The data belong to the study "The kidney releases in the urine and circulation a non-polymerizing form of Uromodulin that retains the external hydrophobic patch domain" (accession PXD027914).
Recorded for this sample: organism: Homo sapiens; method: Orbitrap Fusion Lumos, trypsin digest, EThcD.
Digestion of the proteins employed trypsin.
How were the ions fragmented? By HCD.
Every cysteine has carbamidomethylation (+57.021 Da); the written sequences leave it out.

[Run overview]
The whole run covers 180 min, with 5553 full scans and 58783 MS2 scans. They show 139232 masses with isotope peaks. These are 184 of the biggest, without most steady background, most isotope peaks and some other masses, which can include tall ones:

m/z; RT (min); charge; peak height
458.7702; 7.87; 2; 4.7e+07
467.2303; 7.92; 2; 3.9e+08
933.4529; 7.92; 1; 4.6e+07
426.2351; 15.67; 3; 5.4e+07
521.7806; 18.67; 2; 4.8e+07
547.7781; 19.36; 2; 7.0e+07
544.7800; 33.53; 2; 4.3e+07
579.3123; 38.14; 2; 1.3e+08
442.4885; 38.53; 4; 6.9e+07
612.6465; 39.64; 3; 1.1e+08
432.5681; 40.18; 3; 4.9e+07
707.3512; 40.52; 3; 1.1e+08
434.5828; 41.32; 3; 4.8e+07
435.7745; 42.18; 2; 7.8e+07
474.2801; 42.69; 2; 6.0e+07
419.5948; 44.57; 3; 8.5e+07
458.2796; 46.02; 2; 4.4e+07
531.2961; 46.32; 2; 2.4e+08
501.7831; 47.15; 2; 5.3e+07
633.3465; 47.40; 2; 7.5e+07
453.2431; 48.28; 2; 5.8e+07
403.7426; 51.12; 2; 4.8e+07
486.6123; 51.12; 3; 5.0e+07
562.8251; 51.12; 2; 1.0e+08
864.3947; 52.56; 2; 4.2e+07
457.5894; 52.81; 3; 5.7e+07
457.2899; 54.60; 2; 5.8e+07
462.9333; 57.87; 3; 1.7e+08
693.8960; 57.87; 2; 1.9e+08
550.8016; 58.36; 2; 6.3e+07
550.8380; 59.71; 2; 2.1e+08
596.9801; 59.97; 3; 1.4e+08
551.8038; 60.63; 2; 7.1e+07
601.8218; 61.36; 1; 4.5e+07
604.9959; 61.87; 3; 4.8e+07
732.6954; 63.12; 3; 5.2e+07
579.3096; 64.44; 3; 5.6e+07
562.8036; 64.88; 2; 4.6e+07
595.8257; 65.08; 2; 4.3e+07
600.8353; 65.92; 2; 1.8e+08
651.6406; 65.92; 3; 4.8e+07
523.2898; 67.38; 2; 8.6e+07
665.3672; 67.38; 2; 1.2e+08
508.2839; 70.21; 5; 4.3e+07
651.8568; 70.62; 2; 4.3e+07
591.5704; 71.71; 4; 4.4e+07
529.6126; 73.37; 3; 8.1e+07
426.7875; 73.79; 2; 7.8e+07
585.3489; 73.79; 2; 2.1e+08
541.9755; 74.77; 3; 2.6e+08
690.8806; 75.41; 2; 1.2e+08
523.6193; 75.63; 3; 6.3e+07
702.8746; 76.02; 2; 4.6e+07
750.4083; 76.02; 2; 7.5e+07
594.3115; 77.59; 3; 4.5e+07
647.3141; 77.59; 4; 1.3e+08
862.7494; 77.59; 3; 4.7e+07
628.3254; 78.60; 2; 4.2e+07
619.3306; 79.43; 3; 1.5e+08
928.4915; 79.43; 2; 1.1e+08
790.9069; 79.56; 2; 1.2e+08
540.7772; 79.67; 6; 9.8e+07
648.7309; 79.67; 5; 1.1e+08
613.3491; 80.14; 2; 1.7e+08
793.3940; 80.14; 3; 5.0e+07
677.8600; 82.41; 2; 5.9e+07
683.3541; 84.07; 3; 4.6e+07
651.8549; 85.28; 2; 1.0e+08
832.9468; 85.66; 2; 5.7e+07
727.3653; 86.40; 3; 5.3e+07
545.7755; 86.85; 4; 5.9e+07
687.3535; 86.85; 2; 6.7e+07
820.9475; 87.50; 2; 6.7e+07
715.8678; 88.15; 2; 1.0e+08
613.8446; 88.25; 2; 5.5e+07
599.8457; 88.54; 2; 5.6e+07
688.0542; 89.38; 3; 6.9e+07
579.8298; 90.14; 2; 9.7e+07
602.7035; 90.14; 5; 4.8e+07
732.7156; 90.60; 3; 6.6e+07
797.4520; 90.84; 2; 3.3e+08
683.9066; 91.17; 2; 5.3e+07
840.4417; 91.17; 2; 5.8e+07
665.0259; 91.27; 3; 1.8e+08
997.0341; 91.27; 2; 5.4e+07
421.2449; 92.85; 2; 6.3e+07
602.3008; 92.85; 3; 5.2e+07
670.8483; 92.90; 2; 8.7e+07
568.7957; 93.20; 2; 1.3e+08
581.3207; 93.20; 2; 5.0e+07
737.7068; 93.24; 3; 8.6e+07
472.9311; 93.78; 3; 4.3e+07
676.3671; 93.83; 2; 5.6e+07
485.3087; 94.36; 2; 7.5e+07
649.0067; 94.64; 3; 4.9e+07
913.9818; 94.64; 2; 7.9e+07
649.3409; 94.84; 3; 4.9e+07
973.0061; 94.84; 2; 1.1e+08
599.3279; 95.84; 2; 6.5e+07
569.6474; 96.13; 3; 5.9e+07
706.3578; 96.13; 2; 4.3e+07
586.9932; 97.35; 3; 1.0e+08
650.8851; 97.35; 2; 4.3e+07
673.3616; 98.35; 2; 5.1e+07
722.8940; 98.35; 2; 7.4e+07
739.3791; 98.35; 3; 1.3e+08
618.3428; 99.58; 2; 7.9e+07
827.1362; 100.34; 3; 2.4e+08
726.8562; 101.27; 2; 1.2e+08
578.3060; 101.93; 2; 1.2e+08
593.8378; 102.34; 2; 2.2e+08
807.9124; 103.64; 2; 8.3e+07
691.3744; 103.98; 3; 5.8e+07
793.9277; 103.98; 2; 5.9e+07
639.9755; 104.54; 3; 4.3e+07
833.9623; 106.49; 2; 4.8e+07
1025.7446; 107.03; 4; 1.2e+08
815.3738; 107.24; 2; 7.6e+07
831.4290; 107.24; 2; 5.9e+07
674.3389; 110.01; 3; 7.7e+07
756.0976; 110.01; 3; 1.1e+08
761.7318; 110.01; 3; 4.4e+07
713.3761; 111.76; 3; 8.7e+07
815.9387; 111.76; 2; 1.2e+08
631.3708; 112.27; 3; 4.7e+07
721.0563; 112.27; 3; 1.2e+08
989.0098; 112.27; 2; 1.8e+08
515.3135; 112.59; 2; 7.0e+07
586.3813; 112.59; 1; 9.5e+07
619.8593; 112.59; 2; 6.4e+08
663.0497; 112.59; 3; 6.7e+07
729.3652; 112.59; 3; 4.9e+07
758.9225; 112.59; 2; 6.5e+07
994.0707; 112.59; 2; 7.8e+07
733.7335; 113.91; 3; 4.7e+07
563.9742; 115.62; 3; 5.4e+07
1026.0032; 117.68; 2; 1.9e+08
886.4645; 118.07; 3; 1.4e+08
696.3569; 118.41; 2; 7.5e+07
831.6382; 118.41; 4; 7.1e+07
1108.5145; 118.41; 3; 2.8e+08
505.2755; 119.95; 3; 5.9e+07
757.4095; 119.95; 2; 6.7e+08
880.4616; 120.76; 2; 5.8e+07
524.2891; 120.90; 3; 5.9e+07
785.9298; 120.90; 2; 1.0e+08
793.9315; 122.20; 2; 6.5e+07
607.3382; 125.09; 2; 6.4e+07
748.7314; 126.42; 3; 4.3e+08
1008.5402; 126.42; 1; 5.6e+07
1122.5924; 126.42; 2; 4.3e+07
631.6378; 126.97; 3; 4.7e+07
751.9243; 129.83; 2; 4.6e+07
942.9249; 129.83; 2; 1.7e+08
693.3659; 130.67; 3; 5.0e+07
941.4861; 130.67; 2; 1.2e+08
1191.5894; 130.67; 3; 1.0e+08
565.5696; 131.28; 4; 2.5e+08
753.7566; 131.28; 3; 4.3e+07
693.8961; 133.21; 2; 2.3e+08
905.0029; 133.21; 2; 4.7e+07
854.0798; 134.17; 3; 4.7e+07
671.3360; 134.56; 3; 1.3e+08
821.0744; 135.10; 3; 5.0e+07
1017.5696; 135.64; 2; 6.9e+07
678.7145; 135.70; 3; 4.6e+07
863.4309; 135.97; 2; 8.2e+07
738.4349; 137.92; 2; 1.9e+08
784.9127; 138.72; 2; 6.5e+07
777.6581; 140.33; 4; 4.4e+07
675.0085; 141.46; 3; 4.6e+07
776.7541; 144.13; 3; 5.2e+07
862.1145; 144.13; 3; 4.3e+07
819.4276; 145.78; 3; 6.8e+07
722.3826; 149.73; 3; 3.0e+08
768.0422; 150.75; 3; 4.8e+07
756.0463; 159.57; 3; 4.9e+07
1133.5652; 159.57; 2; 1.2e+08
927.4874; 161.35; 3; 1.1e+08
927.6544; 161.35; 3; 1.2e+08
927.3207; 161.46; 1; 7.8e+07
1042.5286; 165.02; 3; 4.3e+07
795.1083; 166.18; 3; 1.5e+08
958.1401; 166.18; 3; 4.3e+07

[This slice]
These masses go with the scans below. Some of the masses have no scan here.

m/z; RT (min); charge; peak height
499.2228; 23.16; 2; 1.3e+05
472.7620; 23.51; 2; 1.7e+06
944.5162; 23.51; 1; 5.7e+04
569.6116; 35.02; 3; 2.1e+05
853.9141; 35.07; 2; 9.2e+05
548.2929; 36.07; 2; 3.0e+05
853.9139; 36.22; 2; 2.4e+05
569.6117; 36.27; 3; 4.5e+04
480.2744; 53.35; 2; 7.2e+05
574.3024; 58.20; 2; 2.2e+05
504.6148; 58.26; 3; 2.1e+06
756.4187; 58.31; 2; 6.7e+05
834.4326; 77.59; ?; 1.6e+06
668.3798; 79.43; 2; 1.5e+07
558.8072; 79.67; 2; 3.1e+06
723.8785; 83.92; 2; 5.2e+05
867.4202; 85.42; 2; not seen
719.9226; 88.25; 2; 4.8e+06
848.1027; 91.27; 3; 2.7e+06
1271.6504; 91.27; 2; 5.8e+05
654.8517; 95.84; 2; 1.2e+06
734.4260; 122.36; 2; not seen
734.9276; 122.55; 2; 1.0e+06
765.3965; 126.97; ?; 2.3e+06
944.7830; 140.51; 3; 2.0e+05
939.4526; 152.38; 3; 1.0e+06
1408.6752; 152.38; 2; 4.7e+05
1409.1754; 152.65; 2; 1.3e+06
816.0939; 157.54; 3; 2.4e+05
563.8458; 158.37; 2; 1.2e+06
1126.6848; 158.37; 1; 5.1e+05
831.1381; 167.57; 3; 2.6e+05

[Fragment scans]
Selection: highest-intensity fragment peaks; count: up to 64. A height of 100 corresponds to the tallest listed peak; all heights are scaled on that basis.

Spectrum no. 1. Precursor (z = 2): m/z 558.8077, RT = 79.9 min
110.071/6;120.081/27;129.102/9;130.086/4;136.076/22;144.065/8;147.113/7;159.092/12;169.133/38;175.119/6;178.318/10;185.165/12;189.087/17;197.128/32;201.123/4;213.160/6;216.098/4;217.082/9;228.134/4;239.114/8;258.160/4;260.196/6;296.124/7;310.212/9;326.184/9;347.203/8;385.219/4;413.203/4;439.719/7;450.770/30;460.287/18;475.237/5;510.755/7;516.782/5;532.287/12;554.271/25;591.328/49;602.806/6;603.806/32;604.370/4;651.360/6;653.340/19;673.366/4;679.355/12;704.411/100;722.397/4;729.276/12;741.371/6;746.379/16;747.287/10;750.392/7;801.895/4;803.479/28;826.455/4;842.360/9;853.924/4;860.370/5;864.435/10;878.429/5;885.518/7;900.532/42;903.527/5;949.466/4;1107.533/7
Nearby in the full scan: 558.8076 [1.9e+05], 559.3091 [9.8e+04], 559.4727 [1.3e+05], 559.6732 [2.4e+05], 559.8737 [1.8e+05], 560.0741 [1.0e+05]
Peak labels:
| m/z | ion |
|---|---|
| 175.119 | y1 +R |
| 347.203 | y3 +TA |
| 460.287 | y4 +L |
| 591.328 | y5 +M |
| 704.411 | y6 +I |
| 803.479 | y7 +V |
| 900.532 | y8 +P |
| 450.770 | y8 2+ |
| 217.082 | b2 +DT |
| 413.203 | b4 +PV |
| 296.124 | b3-H2O |
| 189.087 | a2 |
| 310.212 | int. PVI |
Call: DTPVIMLTAR
Match confidence: very strong, 99%
Likely also present: IRDFFANYGDTDEEKAVLK [z=4] - y1 147.113, y2 260.196, b3 385.219, b4 532.287, b5 679.355, b6 750.392, b7 864.435

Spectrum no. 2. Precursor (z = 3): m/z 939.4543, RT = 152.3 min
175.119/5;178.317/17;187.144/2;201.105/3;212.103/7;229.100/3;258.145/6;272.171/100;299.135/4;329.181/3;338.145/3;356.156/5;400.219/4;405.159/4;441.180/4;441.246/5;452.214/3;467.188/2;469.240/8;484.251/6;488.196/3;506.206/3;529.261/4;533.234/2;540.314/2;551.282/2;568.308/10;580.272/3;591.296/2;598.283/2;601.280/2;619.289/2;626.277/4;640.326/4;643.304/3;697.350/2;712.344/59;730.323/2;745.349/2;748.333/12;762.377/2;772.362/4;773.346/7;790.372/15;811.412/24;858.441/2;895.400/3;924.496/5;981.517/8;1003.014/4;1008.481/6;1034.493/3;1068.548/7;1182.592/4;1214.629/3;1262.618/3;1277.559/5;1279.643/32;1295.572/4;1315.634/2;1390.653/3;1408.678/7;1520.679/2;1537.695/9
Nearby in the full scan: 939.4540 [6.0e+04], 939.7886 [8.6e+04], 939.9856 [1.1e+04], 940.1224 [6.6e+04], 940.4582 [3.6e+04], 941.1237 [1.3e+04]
Peak labels:
| m/z | ion |
|---|---|
| 175.119 | y1 +R |
| 272.171 | y2 +P |
| 484.251 | y4 +PD |
| 712.344 | y6 +PM |
| 811.412 | y7 +V |
| 924.496 | y8 +I |
| 981.517 | y9 +G |
| 1068.548 | y10 +S |
| 1182.592 | y11 +N |
| 1279.643 | y12 +P |
| 640.326 | y12 2+ |
| 258.145 | b3 +SGI |
| 329.181 | b4 +A |
| 400.219 | b5 +A |
| 529.261 | b6 +E |
| 643.304 | b7 +N |
| 790.372 | b8 +F |
| 1034.493 | b10 +PF |
| 1295.572 | b12 +CT |
| 1537.695 | b14 +IE |
| 1262.618 | y12-NH3 |
| 626.277 | b7-NH3 |
| 772.362 | b8-H2O |
| 773.346 | b8-NH3 |
| 1277.559 | b12-H2O |
| 1390.653 | b13-H2O |
| 1520.679 | b14-NH3 |
| 762.377 | a8 |
| 1408.678 | prec 2+ |
| 201.105 | int. PM-CO |
| 212.103 | int. PN |
| 229.100 | int. PM |
| 299.135 | int. PNS |
| 356.156 | int. PNSG |
| 405.159 | int. PFC |
| 441.180 | int. PMPD |
| 469.240 | int. PNSGI |
| 506.206 | int. PFCT |
| 568.308 | int. PNSGIV |
| 619.289 | int. PFCTI |
| 748.333 | int. PFCTIE |
Call: SGIAAENFPFCTIEPNSGIVPMPDPR
Match confidence: very strong, 99%

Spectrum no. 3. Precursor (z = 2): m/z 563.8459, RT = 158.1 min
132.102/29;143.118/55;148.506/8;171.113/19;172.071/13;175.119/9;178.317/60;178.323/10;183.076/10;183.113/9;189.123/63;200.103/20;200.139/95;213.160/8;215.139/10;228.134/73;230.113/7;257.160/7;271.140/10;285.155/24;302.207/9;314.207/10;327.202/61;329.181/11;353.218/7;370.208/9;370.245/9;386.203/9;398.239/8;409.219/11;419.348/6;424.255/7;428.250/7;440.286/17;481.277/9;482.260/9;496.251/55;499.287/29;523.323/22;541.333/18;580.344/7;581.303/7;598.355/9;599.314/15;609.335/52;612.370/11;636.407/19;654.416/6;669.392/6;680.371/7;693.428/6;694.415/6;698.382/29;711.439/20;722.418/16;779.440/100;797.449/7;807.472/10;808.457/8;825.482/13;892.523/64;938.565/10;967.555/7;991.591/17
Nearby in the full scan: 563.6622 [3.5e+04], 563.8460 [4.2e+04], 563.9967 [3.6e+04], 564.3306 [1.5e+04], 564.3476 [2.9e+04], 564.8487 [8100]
Peak labels:
| m/z | ion |
|---|---|
| 132.102 | y1 +I |
| 189.123 | y2 +G |
| 302.207 | y3 +I |
| 228.134 | b2 +NI |
| 327.202 | b3 +V |
| 440.286 | b4 +L |
| 541.333 | b5 +T |
| 654.416 | b6 +L |
| 711.439 | b7 +G |
| 825.482 | b8 +N |
| 938.565 | b9 +I |
| 171.113 | y2-H2O |
| 398.239 | y4-H2O |
| 669.392 | y7-H2O |
| 523.323 | b5-H2O |
| 636.407 | b6-H2O |
| 693.428 | b7-H2O |
| 694.415 | b7-NH3 |
| 807.472 | b8-H2O |
| 808.457 | b8-NH3 |
| 200.139 | a2 |
| 285.155 | int. LGN |
| 314.207 | int. VLT |
| 386.203 | int. TLGN |
Call: NIVLTLGNIGI
Match confidence: very strong, 99%
Likely also present: AQAVTQVVLGILSYAR [z=3] - y1 175.119, b2 200.103, b3 271.140, b4 370.208, y3 409.219, y4 496.251, b6 599.314, y5 609.335, b7 698.382, y6 722.418, y7 779.440, b8 797.449, y8 892.523, b10 967.555, y9 991.591

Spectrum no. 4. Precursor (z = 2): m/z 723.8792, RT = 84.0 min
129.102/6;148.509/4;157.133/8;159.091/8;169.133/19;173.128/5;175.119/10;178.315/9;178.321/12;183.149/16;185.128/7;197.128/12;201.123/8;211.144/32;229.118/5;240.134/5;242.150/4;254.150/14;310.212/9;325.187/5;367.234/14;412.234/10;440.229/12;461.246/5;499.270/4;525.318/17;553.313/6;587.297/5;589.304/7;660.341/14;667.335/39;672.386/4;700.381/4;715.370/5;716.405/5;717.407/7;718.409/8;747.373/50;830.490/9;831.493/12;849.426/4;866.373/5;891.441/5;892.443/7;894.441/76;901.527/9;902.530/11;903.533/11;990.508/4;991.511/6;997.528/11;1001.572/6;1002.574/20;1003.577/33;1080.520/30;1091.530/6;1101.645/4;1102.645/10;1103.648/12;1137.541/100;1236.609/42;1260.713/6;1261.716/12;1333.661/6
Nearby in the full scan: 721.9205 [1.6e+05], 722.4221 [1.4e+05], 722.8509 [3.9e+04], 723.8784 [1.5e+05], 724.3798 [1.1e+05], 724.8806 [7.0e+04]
Peak labels:
| m/z | ion |
|---|---|
| 175.119 | y1 +R |
| 461.246 | y4 +NTA |
| 589.304 | y5 +Q |
| 660.341 | y6 +A |
| 747.373 | y7 +S |
| 894.441 | y8 +F |
| 1080.520 | y9 +W |
| 1137.541 | y10 +G |
| 1236.609 | y11 +V |
| 1333.661 | y12 +P |
| 667.335 | y12 2+ |
| 211.144 | b2 +LP |
| 310.212 | b3 +V |
| 367.234 | b4 +G |
| 553.313 | b5 +W |
| 700.381 | b6 +F |
| 183.149 | a2 |
| 525.318 | a5 |
| 672.386 | a6 |
| 715.370 | prec-NH3 2+ |
| 169.133 | int. PV-CO |
| 197.128 | int. PV |
| 254.150 | int. PVG |
| 440.229 | int. PVGW |
| 587.297 | int. PVGWF |
| 159.091 | immonium W |
Call: LPVGWFSAQNTAR
Match confidence: very strong, 99%

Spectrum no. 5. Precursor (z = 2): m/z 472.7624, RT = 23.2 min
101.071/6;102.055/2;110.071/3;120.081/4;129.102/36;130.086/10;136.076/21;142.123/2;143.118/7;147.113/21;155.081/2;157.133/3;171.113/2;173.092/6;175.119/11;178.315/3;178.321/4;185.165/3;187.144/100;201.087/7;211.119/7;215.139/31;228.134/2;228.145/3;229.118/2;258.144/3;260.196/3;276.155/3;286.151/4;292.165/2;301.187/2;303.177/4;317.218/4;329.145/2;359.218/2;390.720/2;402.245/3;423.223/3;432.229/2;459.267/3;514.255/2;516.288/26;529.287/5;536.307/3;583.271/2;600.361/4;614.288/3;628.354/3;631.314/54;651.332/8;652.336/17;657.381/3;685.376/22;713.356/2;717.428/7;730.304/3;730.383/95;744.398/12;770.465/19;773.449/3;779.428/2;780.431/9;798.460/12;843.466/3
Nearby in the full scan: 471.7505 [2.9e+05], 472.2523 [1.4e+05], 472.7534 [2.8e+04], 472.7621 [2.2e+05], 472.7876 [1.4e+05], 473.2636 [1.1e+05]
Peak labels:
| m/z | ion |
|---|---|
| 175.119 | y1 +R |
| 303.177 | y2 +Q |
| 402.245 | y3 +V |
| 516.288 | y4 +N |
| 631.314 | y5 +D |
| 730.383 | y6 +V |
| 843.466 | y7 +L |
| 215.139 | b2 +TL |
| 286.151 | y2-NH3 |
| 614.288 | y5-NH3 |
| 713.356 | y6-NH3 |
| 187.144 | a2 |
| 228.134 | int. VQ |
| 329.145 | int. VDN |
| 101.071 | immonium Q |
Call: TLVDNVQR
Match confidence: very strong, 99%
Likely also present: YKDLFEK [z=2] - y1 147.113, y2 276.155, b2 292.165, y3 423.223, y4 536.307, y5 651.332, y6 779.428

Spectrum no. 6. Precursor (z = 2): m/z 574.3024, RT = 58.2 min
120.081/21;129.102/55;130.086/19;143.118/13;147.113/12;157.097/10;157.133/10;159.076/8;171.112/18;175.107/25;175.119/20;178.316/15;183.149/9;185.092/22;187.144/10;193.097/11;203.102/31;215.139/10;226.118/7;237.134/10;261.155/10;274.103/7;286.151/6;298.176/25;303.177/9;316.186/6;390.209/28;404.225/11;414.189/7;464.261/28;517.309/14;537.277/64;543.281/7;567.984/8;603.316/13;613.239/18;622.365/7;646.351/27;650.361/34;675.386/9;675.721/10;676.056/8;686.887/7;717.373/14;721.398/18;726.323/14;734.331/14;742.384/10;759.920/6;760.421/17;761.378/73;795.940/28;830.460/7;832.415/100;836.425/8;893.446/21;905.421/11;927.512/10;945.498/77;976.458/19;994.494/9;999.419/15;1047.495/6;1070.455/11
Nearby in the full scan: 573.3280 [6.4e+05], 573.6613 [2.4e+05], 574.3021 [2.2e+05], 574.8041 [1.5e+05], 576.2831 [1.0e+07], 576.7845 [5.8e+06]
Peak labels:
| m/z | ion |
|---|---|
| 175.119 | y1 +R |
| 303.177 | y2 +Q |
| 404.225 | y3 +T |
| 517.309 | y4 +L |
| 646.351 | y5 +E |
| 761.378 | y6 +D |
| 832.415 | y7 +A |
| 945.498 | y8 +L |
| 203.102 | b2 +TT |
| 316.186 | b3 +L |
| 286.151 | y2-NH3 |
| 185.092 | b2-H2O |
| 298.176 | b3-H2O |
| 175.107 | a2 |
Call: TTLADELTQR
Match confidence: very strong, 99%

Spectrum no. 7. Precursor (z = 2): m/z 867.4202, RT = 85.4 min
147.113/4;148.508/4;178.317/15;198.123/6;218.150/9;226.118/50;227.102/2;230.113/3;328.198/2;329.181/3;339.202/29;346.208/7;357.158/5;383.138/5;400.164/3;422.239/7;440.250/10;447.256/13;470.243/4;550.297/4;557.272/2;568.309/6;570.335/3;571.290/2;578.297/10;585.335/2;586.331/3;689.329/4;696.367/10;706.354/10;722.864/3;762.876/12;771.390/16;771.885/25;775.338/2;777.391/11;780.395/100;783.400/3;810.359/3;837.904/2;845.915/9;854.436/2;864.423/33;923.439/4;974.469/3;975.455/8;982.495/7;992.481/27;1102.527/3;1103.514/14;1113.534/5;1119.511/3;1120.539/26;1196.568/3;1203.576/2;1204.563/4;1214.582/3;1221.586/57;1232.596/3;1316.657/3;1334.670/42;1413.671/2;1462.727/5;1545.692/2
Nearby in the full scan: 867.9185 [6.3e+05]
Peak labels:
| m/z | ion |
|---|---|
| 147.113 | y1 +K |
| 218.150 | y2 +A |
| 346.208 | y3 +Q |
| 447.256 | y4 +T |
| 578.297 | y5 +M |
| 706.354 | y6 +Q |
| 777.391 | y7 +A |
| 864.423 | y8 +S |
| 992.481 | y9 +Q |
| 1120.539 | y10 +Q |
| 1221.586 | y11 +T |
| 1334.670 | y12 +L |
| 1462.727 | y13 +Q |
| 780.395 | y14 2+ +P |
| 400.164 | b3 +[+43.0058]-MPQ |
| 328.198 | y3-H2O |
| 329.181 | y3-NH3 |
| 689.329 | y6-NH3 |
| 974.469 | y9-H2O |
| 975.455 | y9-NH3 |
| 1102.527 | y10-H2O |
| 1103.514 | y10-NH3 |
| 1203.576 | y11-H2O |
| 1204.563 | y11-NH3 |
| 1316.657 | y12-H2O |
| 722.864 | y13-H2O 2+ |
| 771.390 | y14-H2O 2+ |
| 771.885 | y14-NH3 2+ |
| 383.138 | b3-NH3 |
| 198.123 | int. PQ-CO |
| 226.118 | int. PQ |
| 230.113 | int. TQ |
| 339.202 | int. PQL |
| 440.250 | int. PQLT |
| 568.309 | int. PQLTQ |
| 696.367 | int. PQLTQQ |
Call: [+43.0058]-MPQLTQQSAQMTQAK
Match confidence: strong, 90%

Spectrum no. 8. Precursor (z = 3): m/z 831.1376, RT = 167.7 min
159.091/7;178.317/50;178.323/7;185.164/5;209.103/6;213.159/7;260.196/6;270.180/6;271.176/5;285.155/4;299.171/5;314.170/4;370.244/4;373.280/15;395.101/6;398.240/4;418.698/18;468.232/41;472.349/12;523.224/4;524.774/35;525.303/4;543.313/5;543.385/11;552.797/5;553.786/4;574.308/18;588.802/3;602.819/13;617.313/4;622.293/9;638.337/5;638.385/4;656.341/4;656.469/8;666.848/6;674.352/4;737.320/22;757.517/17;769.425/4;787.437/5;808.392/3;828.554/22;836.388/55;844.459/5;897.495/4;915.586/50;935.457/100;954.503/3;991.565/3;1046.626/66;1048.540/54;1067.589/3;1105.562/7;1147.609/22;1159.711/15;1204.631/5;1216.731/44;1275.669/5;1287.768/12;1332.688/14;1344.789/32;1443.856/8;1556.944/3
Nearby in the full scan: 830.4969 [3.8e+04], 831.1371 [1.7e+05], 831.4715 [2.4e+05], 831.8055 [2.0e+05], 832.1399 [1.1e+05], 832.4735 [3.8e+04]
Peak labels:
| m/z | ion |
|---|---|
| 260.196 | y2 +LK |
| 373.280 | y3 +L |
| 472.349 | y4 +V |
| 543.385 | y5 +A |
| 656.469 | y6 +L |
| 757.517 | y7 +T |
| 828.554 | y8 +A |
| 915.586 | y9 +S |
| 1046.626 | y10 +M |
| 1159.711 | y11 +I |
| 1216.731 | y12 +G |
| 1287.768 | y13 +A |
| 1344.789 | y14 +G |
| 1443.856 | y15 +V |
| 1556.944 | y16 +L |
| 209.103 | b2 +AH |
| 523.224 | b5 +NEA |
| 622.293 | b6 +V |
| 737.320 | b7 +D |
| 836.388 | b8 +V |
| 418.698 | b8 2+ |
| 935.457 | b9 +V |
| 468.232 | b9 2+ |
| 1048.540 | b10 +L |
| 524.774 | b10 2+ |
| 1147.609 | b11 +V |
| 574.308 | b11 2+ |
| 1204.631 | b12 +G |
| 602.819 | b12 2+ |
| 1275.669 | b13 +A |
| 638.337 | b13 2+ |
| 1332.688 | b14 +G |
| 666.848 | b14 2+ |
| 808.392 | a8 |
| 185.164 | int. VL-CO |
| 213.159 | int. VL |
| 270.180 | int. LVG |
| 285.155 | int. VGAG |
| 299.171 | int. GAGI |
| 314.170 | int. VDV |
Call: AHNEAVDVVLVGAGIMSATLAVLLK
Match confidence: very strong, 99%

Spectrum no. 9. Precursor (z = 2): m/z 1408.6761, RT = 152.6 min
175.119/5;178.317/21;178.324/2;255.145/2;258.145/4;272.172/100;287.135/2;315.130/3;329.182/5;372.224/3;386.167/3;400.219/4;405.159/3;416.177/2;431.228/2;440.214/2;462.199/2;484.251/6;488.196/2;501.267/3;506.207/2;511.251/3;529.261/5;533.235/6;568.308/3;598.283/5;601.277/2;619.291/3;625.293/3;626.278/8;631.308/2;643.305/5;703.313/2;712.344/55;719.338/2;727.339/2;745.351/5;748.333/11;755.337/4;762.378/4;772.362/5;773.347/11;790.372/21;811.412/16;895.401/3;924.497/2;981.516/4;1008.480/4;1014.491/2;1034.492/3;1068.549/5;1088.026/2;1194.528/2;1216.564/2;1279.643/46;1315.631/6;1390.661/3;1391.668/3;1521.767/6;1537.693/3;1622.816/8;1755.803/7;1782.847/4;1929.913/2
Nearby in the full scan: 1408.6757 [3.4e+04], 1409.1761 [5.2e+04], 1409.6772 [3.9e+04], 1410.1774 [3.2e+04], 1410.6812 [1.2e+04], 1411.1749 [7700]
Same neutral mass as scan 2, at another charge and at about the same time. Recurring here: that scan's y2, y4, y6, y7, y8, y9, y10 and y12.
Peak labels:
| m/z | ion |
|---|---|
| 175.119 | y1 +R |
| 272.172 | y2 +P |
| 484.251 | y4 +PD |
| 712.344 | y6 +PM |
| 811.412 | y7 +V |
| 924.497 | y8 +I |
| 981.516 | y9 +G |
| 1068.549 | y10 +S |
| 1279.643 | y12 +PN |
| 1521.767 | y14 +IE |
| 1622.816 | y15 +T |
| 1782.847 | y16 +C |
| 1929.913 | y17 +F |
| 258.145 | b3 +SGI |
| 329.182 | b4 +A |
| 400.219 | b5 +A |
| 529.261 | b6 +E |
| 643.305 | b7 +N |
| 790.372 | b8 +F |
| 1034.492 | b10 +PF |
| 1194.528 | b11 +C |
| 1537.693 | b14 +TIE |
| 255.145 | y2-NH3 |
| 1391.668 | y13-NH3 |
| 511.251 | b6-H2O |
| 625.293 | b7-H2O |
| 626.278 | b7-NH3 |
| 772.362 | b8-H2O |
| 773.347 | b8-NH3 |
| 372.224 | a5 |
| 501.267 | a6 |
| 762.378 | a8 |
| 315.130 | int. AEN |
| 386.167 | int. AAEN |
| 405.159 | int. PFC |
| 462.199 | int. AENF |
| 506.207 | int. PFCT |
| 568.308 | int. PNSGIV |
| 619.291 | int. PFCTI |
| 748.333 | int. PFCTIE |
Call: SGIAAENFPFCTIEPNSGIVPMPDPR
Match confidence: very strong, 99%

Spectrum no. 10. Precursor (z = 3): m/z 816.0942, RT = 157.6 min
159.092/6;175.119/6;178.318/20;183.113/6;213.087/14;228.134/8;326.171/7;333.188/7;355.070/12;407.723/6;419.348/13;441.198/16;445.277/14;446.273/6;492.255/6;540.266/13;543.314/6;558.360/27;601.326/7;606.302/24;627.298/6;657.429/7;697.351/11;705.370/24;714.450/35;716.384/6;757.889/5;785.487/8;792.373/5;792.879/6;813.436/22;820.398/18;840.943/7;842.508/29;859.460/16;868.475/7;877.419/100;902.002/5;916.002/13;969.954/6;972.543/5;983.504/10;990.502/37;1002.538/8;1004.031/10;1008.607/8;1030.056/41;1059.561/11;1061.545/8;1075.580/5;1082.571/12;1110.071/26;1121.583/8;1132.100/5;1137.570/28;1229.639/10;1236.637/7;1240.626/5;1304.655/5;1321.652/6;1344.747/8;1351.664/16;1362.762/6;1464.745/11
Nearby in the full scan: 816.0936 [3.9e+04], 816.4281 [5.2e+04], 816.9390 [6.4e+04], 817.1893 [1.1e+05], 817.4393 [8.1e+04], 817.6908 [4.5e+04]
Peak labels:
| m/z | ion |
|---|---|
| 175.119 | y1 +R |
| 333.188 | y3 +AS |
| 446.273 | y4 +I |
| 606.302 | y5 +C |
| 705.370 | y6 +V |
| 820.398 | y7 +D |
| 877.419 | y8 +G |
| 990.502 | y9 +L |
| 1137.570 | y10 +F |
| 1236.637 | y11 +V |
| 1351.664 | y12 +D |
| 1464.745 | y13 +I |
| 1004.031 | y18 2+ |
| 1061.545 | y19 2+ +D |
| 1110.071 | y20 2+ +P |
| 228.134 | b3 +AGV |
| 326.171 | int. PDL |
| 441.198 | int. PDLD |
| 540.266 | int. PDLDV |
| 627.298 | int. PDLDVS |
Call: AGVPDLDVSKIDVFLGDVCIASR
Match confidence: very strong, 99%

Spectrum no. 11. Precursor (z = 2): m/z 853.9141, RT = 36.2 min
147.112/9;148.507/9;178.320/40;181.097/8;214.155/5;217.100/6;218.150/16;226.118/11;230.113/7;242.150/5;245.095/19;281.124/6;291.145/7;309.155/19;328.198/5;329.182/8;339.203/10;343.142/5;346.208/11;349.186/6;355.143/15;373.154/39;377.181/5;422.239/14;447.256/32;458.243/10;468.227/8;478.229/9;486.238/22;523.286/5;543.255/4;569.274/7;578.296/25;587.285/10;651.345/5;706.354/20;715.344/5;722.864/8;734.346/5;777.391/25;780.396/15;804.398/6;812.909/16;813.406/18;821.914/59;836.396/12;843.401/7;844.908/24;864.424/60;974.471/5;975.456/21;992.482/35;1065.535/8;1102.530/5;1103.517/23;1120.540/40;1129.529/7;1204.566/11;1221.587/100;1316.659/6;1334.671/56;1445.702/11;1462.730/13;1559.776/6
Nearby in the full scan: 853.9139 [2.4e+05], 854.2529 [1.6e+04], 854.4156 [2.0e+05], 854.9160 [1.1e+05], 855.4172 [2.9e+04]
Against scan 7, this peptide measures about 27.01 Da lighter. Shared peaks include that scan's y7, y8, y9, y10, y11, y12, y13 and y14 2+. Shifted by that mass: that scan's b3 to 373.154.
Peak labels:
| m/z | ion |
|---|---|
| 147.112 | y1 +K |
| 218.150 | y2 +A |
| 346.208 | y3 +Q |
| 447.256 | y4 +T |
| 578.296 | y5 +M |
| 706.354 | y6 +Q |
| 777.391 | y7 +A |
| 864.424 | y8 +S |
| 992.482 | y9 +Q |
| 1120.540 | y10 +Q |
| 1221.587 | y11 +T |
| 1334.671 | y12 +L |
| 1462.730 | y13 +Q |
| 1559.776 | y14 +P |
| 780.396 | y14 2+ |
| 245.095 | b2 +M[+15.9949]P |
| 373.154 | b3 +Q |
| 486.238 | b4 +L |
| 587.285 | b5 +T |
| 715.344 | b6 +Q |
| 843.401 | b7 +Q |
| 1129.529 | b10 +SAQ |
| 328.198 | y3-H2O |
| 329.182 | y3-NH3 |
| 974.471 | y9-H2O |
| 975.456 | y9-NH3 |
| 1102.530 | y10-H2O |
| 1103.517 | y10-NH3 |
| 1204.566 | y11-NH3 |
| 1316.659 | y12-H2O |
| 1445.702 | y13-NH3 |
| 722.864 | y13-H2O 2+ |
| 181.097 | b2-CH4SO |
| 309.155 | b3-CH4SO |
| 355.143 | b3-H2O |
| 422.239 | b4-CH4SO |
| 468.227 | b4-H2O |
| 523.286 | b5-CH4SO |
| 569.274 | b5-H2O |
| 651.345 | b6-CH4SO |
| 1065.535 | b10-CH4SO |
| 217.100 | a2 |
| 458.243 | a4 |
| 821.914 | prec-CH4SO 2+ |
| 844.908 | prec-H2O 2+ |
| 214.155 | int. QL-CO |
| 226.118 | int. PQ |
| 230.113 | int. TQ |
| 242.150 | int. QL |
| 339.203 | int. PQL |
Call: M[+15.9949]PQLTQQSAQMTQAK
Match confidence: very strong, 99%

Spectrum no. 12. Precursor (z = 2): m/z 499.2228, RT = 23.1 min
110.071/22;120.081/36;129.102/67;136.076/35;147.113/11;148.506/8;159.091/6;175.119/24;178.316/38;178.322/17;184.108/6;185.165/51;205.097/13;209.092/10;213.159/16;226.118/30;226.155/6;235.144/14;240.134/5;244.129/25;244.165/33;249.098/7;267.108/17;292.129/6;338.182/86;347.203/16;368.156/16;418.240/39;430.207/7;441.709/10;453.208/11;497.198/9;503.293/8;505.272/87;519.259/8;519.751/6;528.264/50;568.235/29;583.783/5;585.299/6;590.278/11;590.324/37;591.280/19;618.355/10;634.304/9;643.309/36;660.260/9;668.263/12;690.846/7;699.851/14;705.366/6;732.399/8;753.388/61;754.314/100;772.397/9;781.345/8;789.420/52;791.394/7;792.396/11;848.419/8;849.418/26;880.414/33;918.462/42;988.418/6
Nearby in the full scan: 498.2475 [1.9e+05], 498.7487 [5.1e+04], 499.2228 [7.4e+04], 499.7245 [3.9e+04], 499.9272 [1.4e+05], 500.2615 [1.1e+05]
Peak labels:
| m/z | ion |
|---|---|
| 175.119 | y1 +R |
| 338.182 | y2 +Y |
| 453.208 | y3 +D |
| 568.235 | y4 +D |
| 754.314 | y5 +W |
| 441.709 | y6 2+ +K |
| 244.129 | b2 +DK |
| 430.207 | b3 +W |
| 660.260 | b5 +DD |
| 226.118 | b2-H2O |
| 136.076 | immonium Y |
| 159.091 | immonium W |
Call: DKWDDYR
Match confidence: very strong, 99%
Likely also present: VLTEHEGNISATAR [z=3] - b2 213.159, y3 347.203, y4 418.240, y5 505.272, y6 618.355, y7 732.399, y8 789.420, b8 880.414, y9 918.462

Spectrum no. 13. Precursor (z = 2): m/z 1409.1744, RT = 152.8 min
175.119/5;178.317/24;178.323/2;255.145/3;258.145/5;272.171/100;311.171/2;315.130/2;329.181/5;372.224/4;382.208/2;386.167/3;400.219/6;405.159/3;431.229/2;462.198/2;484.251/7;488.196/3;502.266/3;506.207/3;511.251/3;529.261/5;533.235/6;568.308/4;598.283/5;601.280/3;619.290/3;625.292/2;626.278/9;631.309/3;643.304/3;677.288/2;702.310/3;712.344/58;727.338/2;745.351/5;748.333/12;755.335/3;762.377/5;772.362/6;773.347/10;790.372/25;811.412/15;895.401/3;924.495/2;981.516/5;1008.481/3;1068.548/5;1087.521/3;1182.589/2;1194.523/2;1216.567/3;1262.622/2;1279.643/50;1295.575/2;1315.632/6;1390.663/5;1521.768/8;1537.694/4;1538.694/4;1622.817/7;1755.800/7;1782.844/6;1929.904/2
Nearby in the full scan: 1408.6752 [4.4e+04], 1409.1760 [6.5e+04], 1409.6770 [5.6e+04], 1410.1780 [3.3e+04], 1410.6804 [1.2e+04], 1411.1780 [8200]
Peak labels:
| m/z | ion |
|---|---|
| 175.119 | y1 +R |
| 272.171 | y2 +P |
| 484.251 | y4 +PD |
| 712.344 | y6 +PM |
| 811.412 | y7 +V |
| 924.495 | y8 +I |
| 981.516 | y9 +G |
| 1068.548 | y10 +S |
| 1182.589 | y11 +N |
| 1279.643 | y12 +P |
| 1521.768 | y14 +IE |
| 1622.817 | y15 +T |
| 1782.844 | y16 +C |
| 1929.904 | y17 +F |
| 1087.521 | y19 2+ +FP |
| 258.145 | b3 +SGI |
| 329.181 | b4 +A |
| 400.219 | b5 +A |
| 529.261 | b6 +E |
| 643.304 | b7 +N |
| 790.372 | b8 +F |
| 1194.523 | b11 +PFC |
| 1295.575 | b12 +T |
| 1537.694 | b14 +IE |
| 255.145 | y2-NH3 |
| 1262.622 | y12-NH3 |
| 311.171 | b4-H2O |
| 382.208 | b5-H2O |
| 511.251 | b6-H2O |
| 625.292 | b7-H2O |
| 626.278 | b7-NH3 |
| 772.362 | b8-H2O |
| 773.347 | b8-NH3 |
| 372.224 | a5 |
| 762.377 | a8 |
| 315.130 | int. AEN |
| 386.167 | int. AAEN |
| 405.159 | int. PFC |
| 462.198 | int. AENF |
| 506.207 | int. PFCT |
| 568.308 | int. PNSGIV |
| 619.290 | int. PFCTI |
| 748.333 | int. PFCTIE |
| 1538.694 | b14 iso1 |
Call: SGIAAENFPFCTIEPNSGIVPMPDPR with an M+1 precursor
Match confidence: very strong, 99%

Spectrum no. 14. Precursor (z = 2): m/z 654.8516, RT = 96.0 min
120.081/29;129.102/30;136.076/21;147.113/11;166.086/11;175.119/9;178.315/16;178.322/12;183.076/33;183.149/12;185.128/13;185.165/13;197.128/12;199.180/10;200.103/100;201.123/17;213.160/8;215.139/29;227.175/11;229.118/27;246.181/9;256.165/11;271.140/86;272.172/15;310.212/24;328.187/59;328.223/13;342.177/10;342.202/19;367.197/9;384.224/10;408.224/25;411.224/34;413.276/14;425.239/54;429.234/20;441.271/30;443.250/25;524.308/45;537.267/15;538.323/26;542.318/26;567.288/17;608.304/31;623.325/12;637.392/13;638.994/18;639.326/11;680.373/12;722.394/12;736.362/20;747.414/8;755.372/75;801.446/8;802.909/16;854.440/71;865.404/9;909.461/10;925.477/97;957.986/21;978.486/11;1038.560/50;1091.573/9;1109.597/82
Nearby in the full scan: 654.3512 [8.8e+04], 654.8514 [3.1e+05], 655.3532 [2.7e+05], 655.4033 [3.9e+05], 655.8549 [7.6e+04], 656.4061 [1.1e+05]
Peak labels:
| m/z | ion |
|---|---|
| 147.113 | y1 +K |
| 408.224 | y3 +NF |
| 537.267 | y4 +E |
| 608.304 | y5 +A |
| 755.372 | y6 +F |
| 854.440 | y7 +V |
| 925.477 | y8 +A |
| 1038.560 | y9 +L |
| 1109.597 | y10 +A |
| 200.103 | b2 +AQ |
| 271.140 | b3 +A |
| 384.224 | b4 +L |
| 129.102 | y1-H2O |
| 183.076 | b2-NH3 |
| 367.197 | b4-NH3 |
| 185.128 | int. AL |
| 256.165 | int. ALA |
| 120.081 | immonium F |
Call: AQALAVFAENFK
Match confidence: very strong, 99%

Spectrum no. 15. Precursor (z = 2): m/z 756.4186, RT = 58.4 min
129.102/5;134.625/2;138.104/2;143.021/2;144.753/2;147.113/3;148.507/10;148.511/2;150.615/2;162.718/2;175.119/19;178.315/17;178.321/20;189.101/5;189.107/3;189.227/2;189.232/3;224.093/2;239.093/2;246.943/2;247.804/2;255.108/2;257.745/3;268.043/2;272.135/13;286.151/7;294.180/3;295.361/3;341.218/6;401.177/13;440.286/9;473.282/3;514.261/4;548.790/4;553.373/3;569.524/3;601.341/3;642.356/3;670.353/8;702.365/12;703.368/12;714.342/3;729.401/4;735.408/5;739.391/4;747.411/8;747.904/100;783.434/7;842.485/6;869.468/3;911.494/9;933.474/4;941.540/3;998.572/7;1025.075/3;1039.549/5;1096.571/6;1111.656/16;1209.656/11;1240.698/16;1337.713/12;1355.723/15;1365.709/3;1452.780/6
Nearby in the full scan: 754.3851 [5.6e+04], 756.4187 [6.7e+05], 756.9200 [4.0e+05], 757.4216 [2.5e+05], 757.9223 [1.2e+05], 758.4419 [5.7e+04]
Peak labels:
| m/z | ion |
|---|---|
| 175.119 | y1 +R |
| 473.282 | y4 +GIQ |
| 601.341 | y5 +Q |
| 729.401 | y6 +Q |
| 842.485 | y7 +L |
| 998.572 | y9 +GV |
| 1111.656 | y10 +L |
| 1240.698 | y11 +E |
| 1355.723 | y12 +D |
| 272.135 | b2 +RD |
| 401.177 | b3 +E |
| 514.261 | b4 +L |
| 670.353 | b6 +GV |
| 783.434 | b7 +L |
| 911.494 | b8 +Q |
| 1039.549 | b9 +Q |
| 1096.571 | b10 +G |
| 548.790 | b10 2+ |
| 1209.656 | b11 +I |
| 1337.713 | b12 +Q |
| 286.151 | y2-NH3 |
| 255.108 | b2-NH3 |
| 642.356 | a6 |
| 747.411 | prec-H2O 2+ |
| 747.904 | prec-NH3 2+ |
| 341.218 | int. VLQ |
Call: RDELGVLQQGIQR
Match confidence: very strong, 99%

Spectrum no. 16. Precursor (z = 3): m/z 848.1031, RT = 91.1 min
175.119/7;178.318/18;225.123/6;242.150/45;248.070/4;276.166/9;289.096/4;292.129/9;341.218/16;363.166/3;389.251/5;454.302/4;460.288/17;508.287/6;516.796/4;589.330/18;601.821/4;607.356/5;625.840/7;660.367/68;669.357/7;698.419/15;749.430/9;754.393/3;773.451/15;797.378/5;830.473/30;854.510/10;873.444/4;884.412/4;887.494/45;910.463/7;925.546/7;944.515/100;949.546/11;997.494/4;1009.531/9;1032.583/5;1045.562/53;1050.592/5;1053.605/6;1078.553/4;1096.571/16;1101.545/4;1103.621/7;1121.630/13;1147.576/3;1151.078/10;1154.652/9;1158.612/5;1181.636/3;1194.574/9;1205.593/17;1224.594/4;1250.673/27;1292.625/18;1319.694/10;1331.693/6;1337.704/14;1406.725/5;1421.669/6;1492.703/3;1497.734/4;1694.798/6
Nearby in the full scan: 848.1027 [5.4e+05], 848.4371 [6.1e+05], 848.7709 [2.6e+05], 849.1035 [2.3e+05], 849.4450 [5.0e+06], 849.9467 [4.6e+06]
Peak labels:
| m/z | ion |
|---|---|
| 175.119 | y1 +R |
| 276.166 | y2 +T |
| 389.251 | y3 +I |
| 460.288 | y4 +A |
| 589.330 | y5 +E |
| 660.367 | y6 +A |
| 773.451 | y7 +I |
| 830.473 | y8 +G |
| 887.494 | y9 +G |
| 944.515 | y10 +G |
| 1045.562 | y11 +T |
| 1205.593 | y12 +C |
| 1292.625 | y13 +S |
| 1421.669 | y14 +E |
| 1492.703 | y15 +A |
| 797.378 | y16 2+ +T |
| 1694.798 | y17 +T |
| 1101.545 | y22 2+ |
| 1151.078 | y23 2+ +V |
| 242.150 | b2 +LQ |
| 341.218 | b3 +V |
| 454.302 | b4 +L |
| 749.430 | b7 +SAH |
| 949.546 | b9 +VT |
| 1050.592 | b10 +T |
| 1121.630 | b11 +A |
| 1250.673 | b12 +E |
| 625.840 | b12 2+ |
| 1337.704 | b13 +S |
| 669.357 | b13 2+ |
| 1497.734 | b14 +C |
| 225.123 | b2-NH3 |
| 1032.583 | b10-H2O |
| 516.796 | b10-H2O 2+ |
| 1103.621 | b11-H2O |
| 1319.694 | b13-H2O |
| 248.070 | int. SC |
Call: LQVLSAHVTTAESCTGGGIAEAITR
Match confidence: very strong, 99%

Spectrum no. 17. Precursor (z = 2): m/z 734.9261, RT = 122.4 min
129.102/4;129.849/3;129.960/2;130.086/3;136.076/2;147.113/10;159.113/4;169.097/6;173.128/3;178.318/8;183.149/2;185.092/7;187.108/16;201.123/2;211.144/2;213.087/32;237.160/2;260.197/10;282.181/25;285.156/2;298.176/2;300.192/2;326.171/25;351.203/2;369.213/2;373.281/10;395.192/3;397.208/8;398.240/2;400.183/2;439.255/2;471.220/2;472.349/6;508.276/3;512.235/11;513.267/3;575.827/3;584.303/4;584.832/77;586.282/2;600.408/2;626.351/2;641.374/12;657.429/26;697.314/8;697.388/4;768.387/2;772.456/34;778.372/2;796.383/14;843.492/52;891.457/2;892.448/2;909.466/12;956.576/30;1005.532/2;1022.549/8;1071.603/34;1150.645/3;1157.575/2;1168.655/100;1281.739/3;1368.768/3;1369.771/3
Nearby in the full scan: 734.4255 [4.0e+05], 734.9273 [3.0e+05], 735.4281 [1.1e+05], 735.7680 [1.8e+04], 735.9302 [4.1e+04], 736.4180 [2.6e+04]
Peak labels:
| m/z | ion |
|---|---|
| 147.113 | y1 +K |
| 260.197 | y2 +L |
| 373.281 | y3 +L |
| 472.349 | y4 +V |
| 600.408 | y5 +Q |
| 657.429 | y6 +G |
| 772.456 | y7 +D |
| 843.492 | y8 +A |
| 956.576 | y9 +L |
| 1071.603 | y10 +D |
| 1168.655 | y11 +P |
| 584.832 | y11 2+ |
| 1281.739 | y12 +L |
| 641.374 | y12 2+ |
| 1368.768 | y13 +S |
| 187.108 | b2 +VS |
| 300.192 | b3 +L |
| 129.102 | y1-H2O |
| 130.086 | y1-NH3 |
| 1150.645 | y11-H2O |
| 575.827 | y11-H2O 2+ |
| 169.097 | b2-H2O |
| 282.181 | b3-H2O |
| 159.113 | a2 |
| 173.128 | int. SL-CO |
| 183.149 | int. LP-CO |
| 185.092 | int. PD-CO |
| 201.123 | int. SL |
| 211.144 | int. LP |
| 213.087 | int. PD |
| 285.156 | int. GQV |
| 298.176 | int. SLP |
| 326.171 | int. LPD |
| 397.208 | int. PDLA |
| 398.240 | int. GQVL |
| 400.183 | int. DGQV |
| 439.255 | int. LPDL |
| 512.235 | int. PDLAD |
| 1369.771 | y13 iso1 |
Call: VSLPDLADGQVLLK with an M+1 precursor
Match confidence: very strong, 99%

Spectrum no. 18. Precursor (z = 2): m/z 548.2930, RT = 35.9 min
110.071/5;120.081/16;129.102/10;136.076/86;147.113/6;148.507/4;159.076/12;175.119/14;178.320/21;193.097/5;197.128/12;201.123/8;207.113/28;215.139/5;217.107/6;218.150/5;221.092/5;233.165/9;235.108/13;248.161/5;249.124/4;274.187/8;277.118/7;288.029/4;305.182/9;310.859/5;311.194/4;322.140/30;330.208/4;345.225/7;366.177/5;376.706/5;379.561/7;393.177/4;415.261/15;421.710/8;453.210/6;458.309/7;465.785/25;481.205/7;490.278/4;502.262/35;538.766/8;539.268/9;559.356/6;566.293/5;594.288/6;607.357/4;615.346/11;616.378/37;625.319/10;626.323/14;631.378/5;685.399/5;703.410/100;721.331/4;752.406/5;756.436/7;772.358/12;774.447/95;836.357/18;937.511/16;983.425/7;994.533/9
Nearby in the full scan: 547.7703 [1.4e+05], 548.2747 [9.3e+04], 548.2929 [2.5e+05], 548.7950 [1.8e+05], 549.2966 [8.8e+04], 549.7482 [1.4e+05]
Peak labels:
| m/z | ion |
|---|---|
| 175.119 | y1 +R |
| 274.187 | y2 +V |
| 345.225 | y3 +A |
| 458.309 | y4 +L |
| 559.356 | y5 +T |
| 616.378 | y6 +G |
| 703.410 | y7 +S |
| 774.447 | y8 +A |
| 937.511 | y9 +Y |
| 994.533 | y10 +G |
| 159.076 | b2 +TG |
| 322.140 | b3 +Y |
| 393.177 | b4 +A |
| 685.399 | y7-H2O |
| 756.436 | y8-H2O |
| 193.097 | int. GY-CO |
| 197.128 | int. TL-H2O |
| 207.113 | int. YA-CO |
| 215.139 | int. TL |
| 221.092 | int. GY |
| 235.108 | int. YA |
| 136.076 | immonium Y |
Call: TGYASGTLAVR
Match confidence: very strong, 99%
Likely also present: DLDHLPTER [z=2] - b4 481.205, y4 502.262, b5 594.288, y5 615.346, y6 752.406

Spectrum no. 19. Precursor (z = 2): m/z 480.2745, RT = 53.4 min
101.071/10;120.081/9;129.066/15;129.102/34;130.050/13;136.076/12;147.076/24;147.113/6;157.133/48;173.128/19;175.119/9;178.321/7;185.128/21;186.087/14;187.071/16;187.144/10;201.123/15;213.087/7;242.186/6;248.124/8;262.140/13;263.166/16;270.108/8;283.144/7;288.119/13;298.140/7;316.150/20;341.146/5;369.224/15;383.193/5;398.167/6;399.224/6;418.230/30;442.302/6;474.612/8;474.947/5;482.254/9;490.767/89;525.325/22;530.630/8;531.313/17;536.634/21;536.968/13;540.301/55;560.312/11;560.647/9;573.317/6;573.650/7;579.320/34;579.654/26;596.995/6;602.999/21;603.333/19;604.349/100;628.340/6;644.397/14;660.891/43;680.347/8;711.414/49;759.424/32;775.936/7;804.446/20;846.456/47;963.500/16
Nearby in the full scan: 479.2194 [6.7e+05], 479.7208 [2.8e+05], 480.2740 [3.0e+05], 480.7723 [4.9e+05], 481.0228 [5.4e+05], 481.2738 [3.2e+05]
Peak labels:
| m/z | ion |
|---|---|
| 147.113 | y1 +K |
| 262.140 | y2 +D |
| 418.230 | y4 +GV |
| 531.313 | y5 +I |
| 644.397 | y6 +L |
| 759.424 | y7 +D |
| 846.456 | y8 +S |
| 201.123 | b2 +LS |
| 316.150 | b3 +D |
| 129.102 | y1-H2O |
| 298.140 | b3-H2O |
| 173.128 | a2 |
Call: LSDLIGVDK
Match confidence: very strong, 99%

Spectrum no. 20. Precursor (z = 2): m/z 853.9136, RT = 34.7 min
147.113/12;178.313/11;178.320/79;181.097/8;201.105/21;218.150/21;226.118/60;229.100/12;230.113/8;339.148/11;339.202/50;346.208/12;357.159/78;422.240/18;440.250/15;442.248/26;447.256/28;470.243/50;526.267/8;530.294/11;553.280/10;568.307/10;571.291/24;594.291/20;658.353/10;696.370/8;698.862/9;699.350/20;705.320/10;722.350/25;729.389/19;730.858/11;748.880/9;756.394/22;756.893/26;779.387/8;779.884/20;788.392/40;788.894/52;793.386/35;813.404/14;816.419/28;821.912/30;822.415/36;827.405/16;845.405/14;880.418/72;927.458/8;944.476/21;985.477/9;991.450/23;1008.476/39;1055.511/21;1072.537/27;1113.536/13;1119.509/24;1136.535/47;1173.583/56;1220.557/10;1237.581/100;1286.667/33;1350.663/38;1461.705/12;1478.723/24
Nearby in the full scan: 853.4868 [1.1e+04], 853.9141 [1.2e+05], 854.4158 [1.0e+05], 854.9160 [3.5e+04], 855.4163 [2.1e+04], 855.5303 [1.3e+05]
The same precursor as scan 11, but 2 min earlier. A modification may sit on another residue here, which would move the fragments between the two sites. Recurring here: scan 11's y1, y2, y3 and y4.
Peak labels:
| m/z | ion |
|---|---|
| 147.113 | y1 +K |
| 218.150 | y2 +A |
| 346.208 | y3 +Q |
| 447.256 | y4 +T |
| 594.291 | y5 +M[+15.9949] |
| 722.350 | y6 +Q |
| 793.386 | y7 +A |
| 880.418 | y8 +S |
| 1008.476 | y9 +Q |
| 1136.535 | y10 +Q |
| 1237.581 | y11 +T |
| 1350.663 | y12 +L |
| 1478.723 | y13 +Q |
| 788.392 | y14 2+ +P |
| 229.100 | b2 +MP |
| 357.159 | b3 +Q |
| 470.243 | b4 +L |
| 571.291 | b5 +T |
| 699.350 | b6 +Q |
| 827.405 | b7 +Q |
| 985.477 | b9 +SA |
| 1113.536 | b10 +Q |
| 530.294 | y5-CH4SO |
| 658.353 | y6-CH4SO |
| 705.320 | y6-NH3 |
| 729.389 | y7-CH4SO |
| 816.419 | y8-CH4SO |
| 944.476 | y9-CH4SO |
| 991.450 | y9-NH3 |
| 1072.537 | y10-CH4SO |
| 1119.509 | y10-NH3 |
| 1173.583 | y11-CH4SO |
| 1220.557 | y11-NH3 |
| 1286.667 | y12-CH4SO |
| 1461.705 | y13-NH3 |
| 730.858 | y13-H2O 2+ |
| 756.394 | y14-CH4SO 2+ |
| 779.387 | y14-H2O 2+ |
| 779.884 | y14-NH3 2+ |
| 339.148 | b3-H2O |
| 553.280 | b5-H2O |
| 201.105 | a2 |
| 442.248 | a4 |
| 821.912 | prec-CH4SO 2+ |
| 845.405 | prec-NH3 2+ |
| 226.118 | int. PQ |
| 230.113 | int. TQ |
| 339.202 | int. PQL |
| 440.250 | int. PQLT |
| 568.307 | int. PQLTQ |
| 696.370 | int. PQLTQQ |
| 756.893 | y14-CH4SO 2+ iso1 |
| 788.894 | y14 2+ iso1 |
| 822.415 | prec-CH4SO 2+ iso1 |
Call: MPQLTQQSAQM[+15.9949]TQAK
Match confidence: very strong, 99%

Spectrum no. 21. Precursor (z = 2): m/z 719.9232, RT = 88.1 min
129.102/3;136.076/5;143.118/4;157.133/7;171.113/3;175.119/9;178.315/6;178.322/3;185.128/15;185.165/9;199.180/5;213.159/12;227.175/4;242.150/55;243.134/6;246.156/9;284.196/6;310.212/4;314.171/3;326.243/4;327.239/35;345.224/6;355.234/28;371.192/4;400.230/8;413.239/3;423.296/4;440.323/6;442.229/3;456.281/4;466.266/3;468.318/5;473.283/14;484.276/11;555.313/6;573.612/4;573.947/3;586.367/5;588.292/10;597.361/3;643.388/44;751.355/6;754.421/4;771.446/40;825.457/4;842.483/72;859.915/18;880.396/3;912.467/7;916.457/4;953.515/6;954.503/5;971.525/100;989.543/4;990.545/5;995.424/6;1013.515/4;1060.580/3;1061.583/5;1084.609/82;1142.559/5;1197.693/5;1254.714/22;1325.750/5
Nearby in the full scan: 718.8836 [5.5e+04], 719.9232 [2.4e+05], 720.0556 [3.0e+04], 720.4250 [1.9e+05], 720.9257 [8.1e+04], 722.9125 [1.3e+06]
Peak labels:
| m/z | ion |
|---|---|
| 175.119 | y1 +R |
| 246.156 | y2 +A |
| 345.224 | y3 +V |
| 473.283 | y4 +Q |
| 586.367 | y5 +I |
| 643.388 | y6 +G |
| 771.446 | y7 +Q |
| 842.483 | y8 +A |
| 971.525 | y9 +E |
| 1084.609 | y10 +L |
| 1197.693 | y11 +L |
| 1254.714 | y12 +G |
| 1325.750 | y13 +A |
| 185.128 | b2 +IA |
| 242.150 | b3 +G |
| 355.234 | b4 +L |
| 468.318 | b5 +L |
| 597.361 | b6 +E |
| 754.421 | y7-NH3 |
| 825.457 | y8-NH3 |
| 953.515 | y9-H2O |
| 954.503 | y9-NH3 |
| 157.133 | a2 |
| 327.239 | a4 |
| 440.323 | a5 |
| 143.118 | int. GL-CO |
| 171.113 | int. GL |
| 199.180 | int. LL-CO |
| 227.175 | int. LL |
| 243.134 | int. LE |
| 284.196 | int. GLL |
| 314.171 | int. LEA |
| 413.239 | int. GLLE |
| 442.229 | int. LEAQ |
Call: IAGLLEAQGIQVAR
Match confidence: very strong, 99%
Likely also present: IVILPNDHLETPHFEVQR [z=3] - b2 213.159, b3 326.243, y7 912.467, y8 1013.515, y9 1142.559

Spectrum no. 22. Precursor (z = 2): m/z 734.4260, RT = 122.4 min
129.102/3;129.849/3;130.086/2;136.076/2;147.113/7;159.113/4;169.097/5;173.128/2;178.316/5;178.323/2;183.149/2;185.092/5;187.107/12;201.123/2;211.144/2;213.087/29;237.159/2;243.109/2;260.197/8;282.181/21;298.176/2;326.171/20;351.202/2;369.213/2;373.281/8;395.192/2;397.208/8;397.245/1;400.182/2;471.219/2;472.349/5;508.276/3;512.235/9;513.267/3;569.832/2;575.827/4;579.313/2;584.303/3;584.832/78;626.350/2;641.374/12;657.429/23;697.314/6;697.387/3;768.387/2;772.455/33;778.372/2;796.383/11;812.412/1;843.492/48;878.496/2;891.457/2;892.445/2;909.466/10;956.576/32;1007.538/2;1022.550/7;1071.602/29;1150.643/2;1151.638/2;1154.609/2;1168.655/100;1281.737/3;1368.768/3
Peak labels:
| m/z | ion |
|---|---|
| 147.113 | y1 +K |
| 260.197 | y2 +L |
| 373.281 | y3 +L |
| 472.349 | y4 +V |
| 657.429 | y6 +GQ |
| 772.455 | y7 +D |
| 843.492 | y8 +A |
| 956.576 | y9 +L |
| 1071.602 | y10 +D |
| 1168.655 | y11 +P |
| 584.832 | y11 2+ |
| 1281.737 | y12 +L |
| 641.374 | y12 2+ |
| 1368.768 | y13 +S |
| 187.107 | b2 +VS |
| 397.245 | b4 +LP |
| 129.102 | y1-H2O |
| 130.086 | y1-NH3 |
| 1150.643 | y11-H2O |
| 1151.638 | y11-NH3 |
| 575.827 | y11-H2O 2+ |
| 169.097 | b2-H2O |
| 282.181 | b3-H2O |
| 159.113 | a2 |
| 173.128 | int. SL-CO |
| 183.149 | int. LP-CO |
| 185.092 | int. PD-CO |
| 201.123 | int. SL |
| 211.144 | int. LP |
| 213.087 | int. PD |
| 298.176 | int. SLP |
| 326.171 | int. LPD |
| 397.208 | int. PDLA |
| 400.182 | int. DGQV |
| 512.235 | int. PDLAD |
Call: VSLPDLADGQVLLK
Match confidence: very strong, 99%

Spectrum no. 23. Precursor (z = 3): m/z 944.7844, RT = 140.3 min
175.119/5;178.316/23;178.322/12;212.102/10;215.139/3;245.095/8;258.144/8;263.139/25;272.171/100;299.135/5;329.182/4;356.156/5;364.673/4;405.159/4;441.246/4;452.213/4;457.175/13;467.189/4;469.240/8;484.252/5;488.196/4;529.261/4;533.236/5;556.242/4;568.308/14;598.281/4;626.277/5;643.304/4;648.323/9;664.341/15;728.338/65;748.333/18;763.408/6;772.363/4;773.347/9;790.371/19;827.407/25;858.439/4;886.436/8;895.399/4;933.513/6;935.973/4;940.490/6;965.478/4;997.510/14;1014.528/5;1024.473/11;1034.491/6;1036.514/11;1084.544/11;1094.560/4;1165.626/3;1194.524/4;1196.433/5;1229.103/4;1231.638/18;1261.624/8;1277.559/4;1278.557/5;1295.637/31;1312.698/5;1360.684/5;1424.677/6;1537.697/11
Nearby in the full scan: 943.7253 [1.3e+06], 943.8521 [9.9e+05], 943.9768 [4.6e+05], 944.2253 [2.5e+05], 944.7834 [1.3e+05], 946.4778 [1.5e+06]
Against scan 2, this peptide measures about 15.99 Da heavier. Recurring here: scan 2's b6, b7, b8, b10, b14, y1, y2 and y4. Moved by the same mass: scan 2's y6 to 728.338, y7 to 827.407, y8 to 940.490, y9 to 997.510, y10 to 1084.544.
Peak labels:
| m/z | ion |
|---|---|
| 175.119 | y1 +R |
| 272.171 | y2 +P |
| 484.252 | y4 +PD |
| 728.338 | y6 +PM[+15.9949] |
| 364.673 | y6 2+ |
| 827.407 | y7 +V |
| 940.490 | y8 +I |
| 997.510 | y9 +G |
| 1084.544 | y10 +S |
| 1295.637 | y12 +PN |
| 648.323 | y12 2+ |
| 1424.677 | y13 +E |
| 258.144 | b3 +SGI |
| 329.182 | b4 +A |
| 529.261 | b6 +AE |
| 643.304 | b7 +N |
| 790.371 | b8 +F |
| 1034.491 | b10 +PF |
| 1194.524 | b11 +C |
| 1537.697 | b14 +TIE |
| 664.341 | y6-CH4SO |
| 356.156 | y6-NH3 2+ |
| 763.408 | y7-CH4SO |
| 933.513 | y9-CH4SO |
| 1231.638 | y12-CH4SO |
| 1360.684 | y13-CH4SO |
| 626.277 | b7-NH3 |
| 772.363 | b8-H2O |
| 773.347 | b8-NH3 |
| 1277.559 | b12-H2O |
| 212.102 | int. PN |
| 215.139 | int. TI |
| 245.095 | int. PM[+15.9949] |
| 299.135 | int. PNS |
| 405.159 | int. PFC |
| 457.175 | int. PM[+15.9949]PD |
| 469.240 | int. PNSGI |
| 568.308 | int. PNSGIV |
| 748.333 | int. PFCTIE |
| 1278.557 | b12-H2O iso1 |
Call: SGIAAENFPFCTIEPNSGIVPM[+15.9949]PDPR
Match confidence: very strong, 99%

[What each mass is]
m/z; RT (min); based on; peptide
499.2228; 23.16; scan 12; DKWDDYR
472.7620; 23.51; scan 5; TLVDNVQR
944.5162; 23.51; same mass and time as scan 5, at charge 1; TLVDNVQR
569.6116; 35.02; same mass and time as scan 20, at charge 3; MPQLTQQSAQM[+15.9949]TQAK
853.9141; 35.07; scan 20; MPQLTQQSAQM[+15.9949]TQAK
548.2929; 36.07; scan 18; TGYASGTLAVR
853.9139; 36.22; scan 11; M[+15.9949]PQLTQQSAQMTQAK
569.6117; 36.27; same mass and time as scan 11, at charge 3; M[+15.9949]PQLTQQSAQMTQAK
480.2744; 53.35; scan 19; LSDLIGVDK
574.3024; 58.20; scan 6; TTLADELTQR
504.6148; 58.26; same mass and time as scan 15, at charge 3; RDELGVLQQGIQR
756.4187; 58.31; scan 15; RDELGVLQQGIQR
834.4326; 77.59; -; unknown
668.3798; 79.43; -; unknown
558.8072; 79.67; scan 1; DTPVIMLTAR
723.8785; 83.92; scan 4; LPVGWFSAQNTAR
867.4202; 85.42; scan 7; [+43.0058]-MPQLTQQSAQMTQAK
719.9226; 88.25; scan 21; IAGLLEAQGIQVAR
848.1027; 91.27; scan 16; LQVLSAHVTTAESCTGGGIAEAITR
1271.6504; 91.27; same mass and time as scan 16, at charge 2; LQVLSAHVTTAESCTGGGIAEAITR
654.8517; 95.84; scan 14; AQALAVFAENFK
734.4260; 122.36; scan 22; VSLPDLADGQVLLK
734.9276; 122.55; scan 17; VSLPDLADGQVLLK with an M+1 precursor
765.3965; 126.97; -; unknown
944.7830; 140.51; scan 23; SGIAAENFPFCTIEPNSGIVPM[+15.9949]PDPR
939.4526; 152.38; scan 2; SGIAAENFPFCTIEPNSGIVPMPDPR
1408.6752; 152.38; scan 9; SGIAAENFPFCTIEPNSGIVPMPDPR
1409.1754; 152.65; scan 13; SGIAAENFPFCTIEPNSGIVPMPDPR with an M+1 precursor
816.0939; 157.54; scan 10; AGVPDLDVSKIDVFLGDVCIASR
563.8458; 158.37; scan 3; NIVLTLGNIGI
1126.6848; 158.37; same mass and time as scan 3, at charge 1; NIVLTLGNIGI
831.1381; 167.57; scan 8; AHNEAVDVVLVGAGIMSATLAVLLK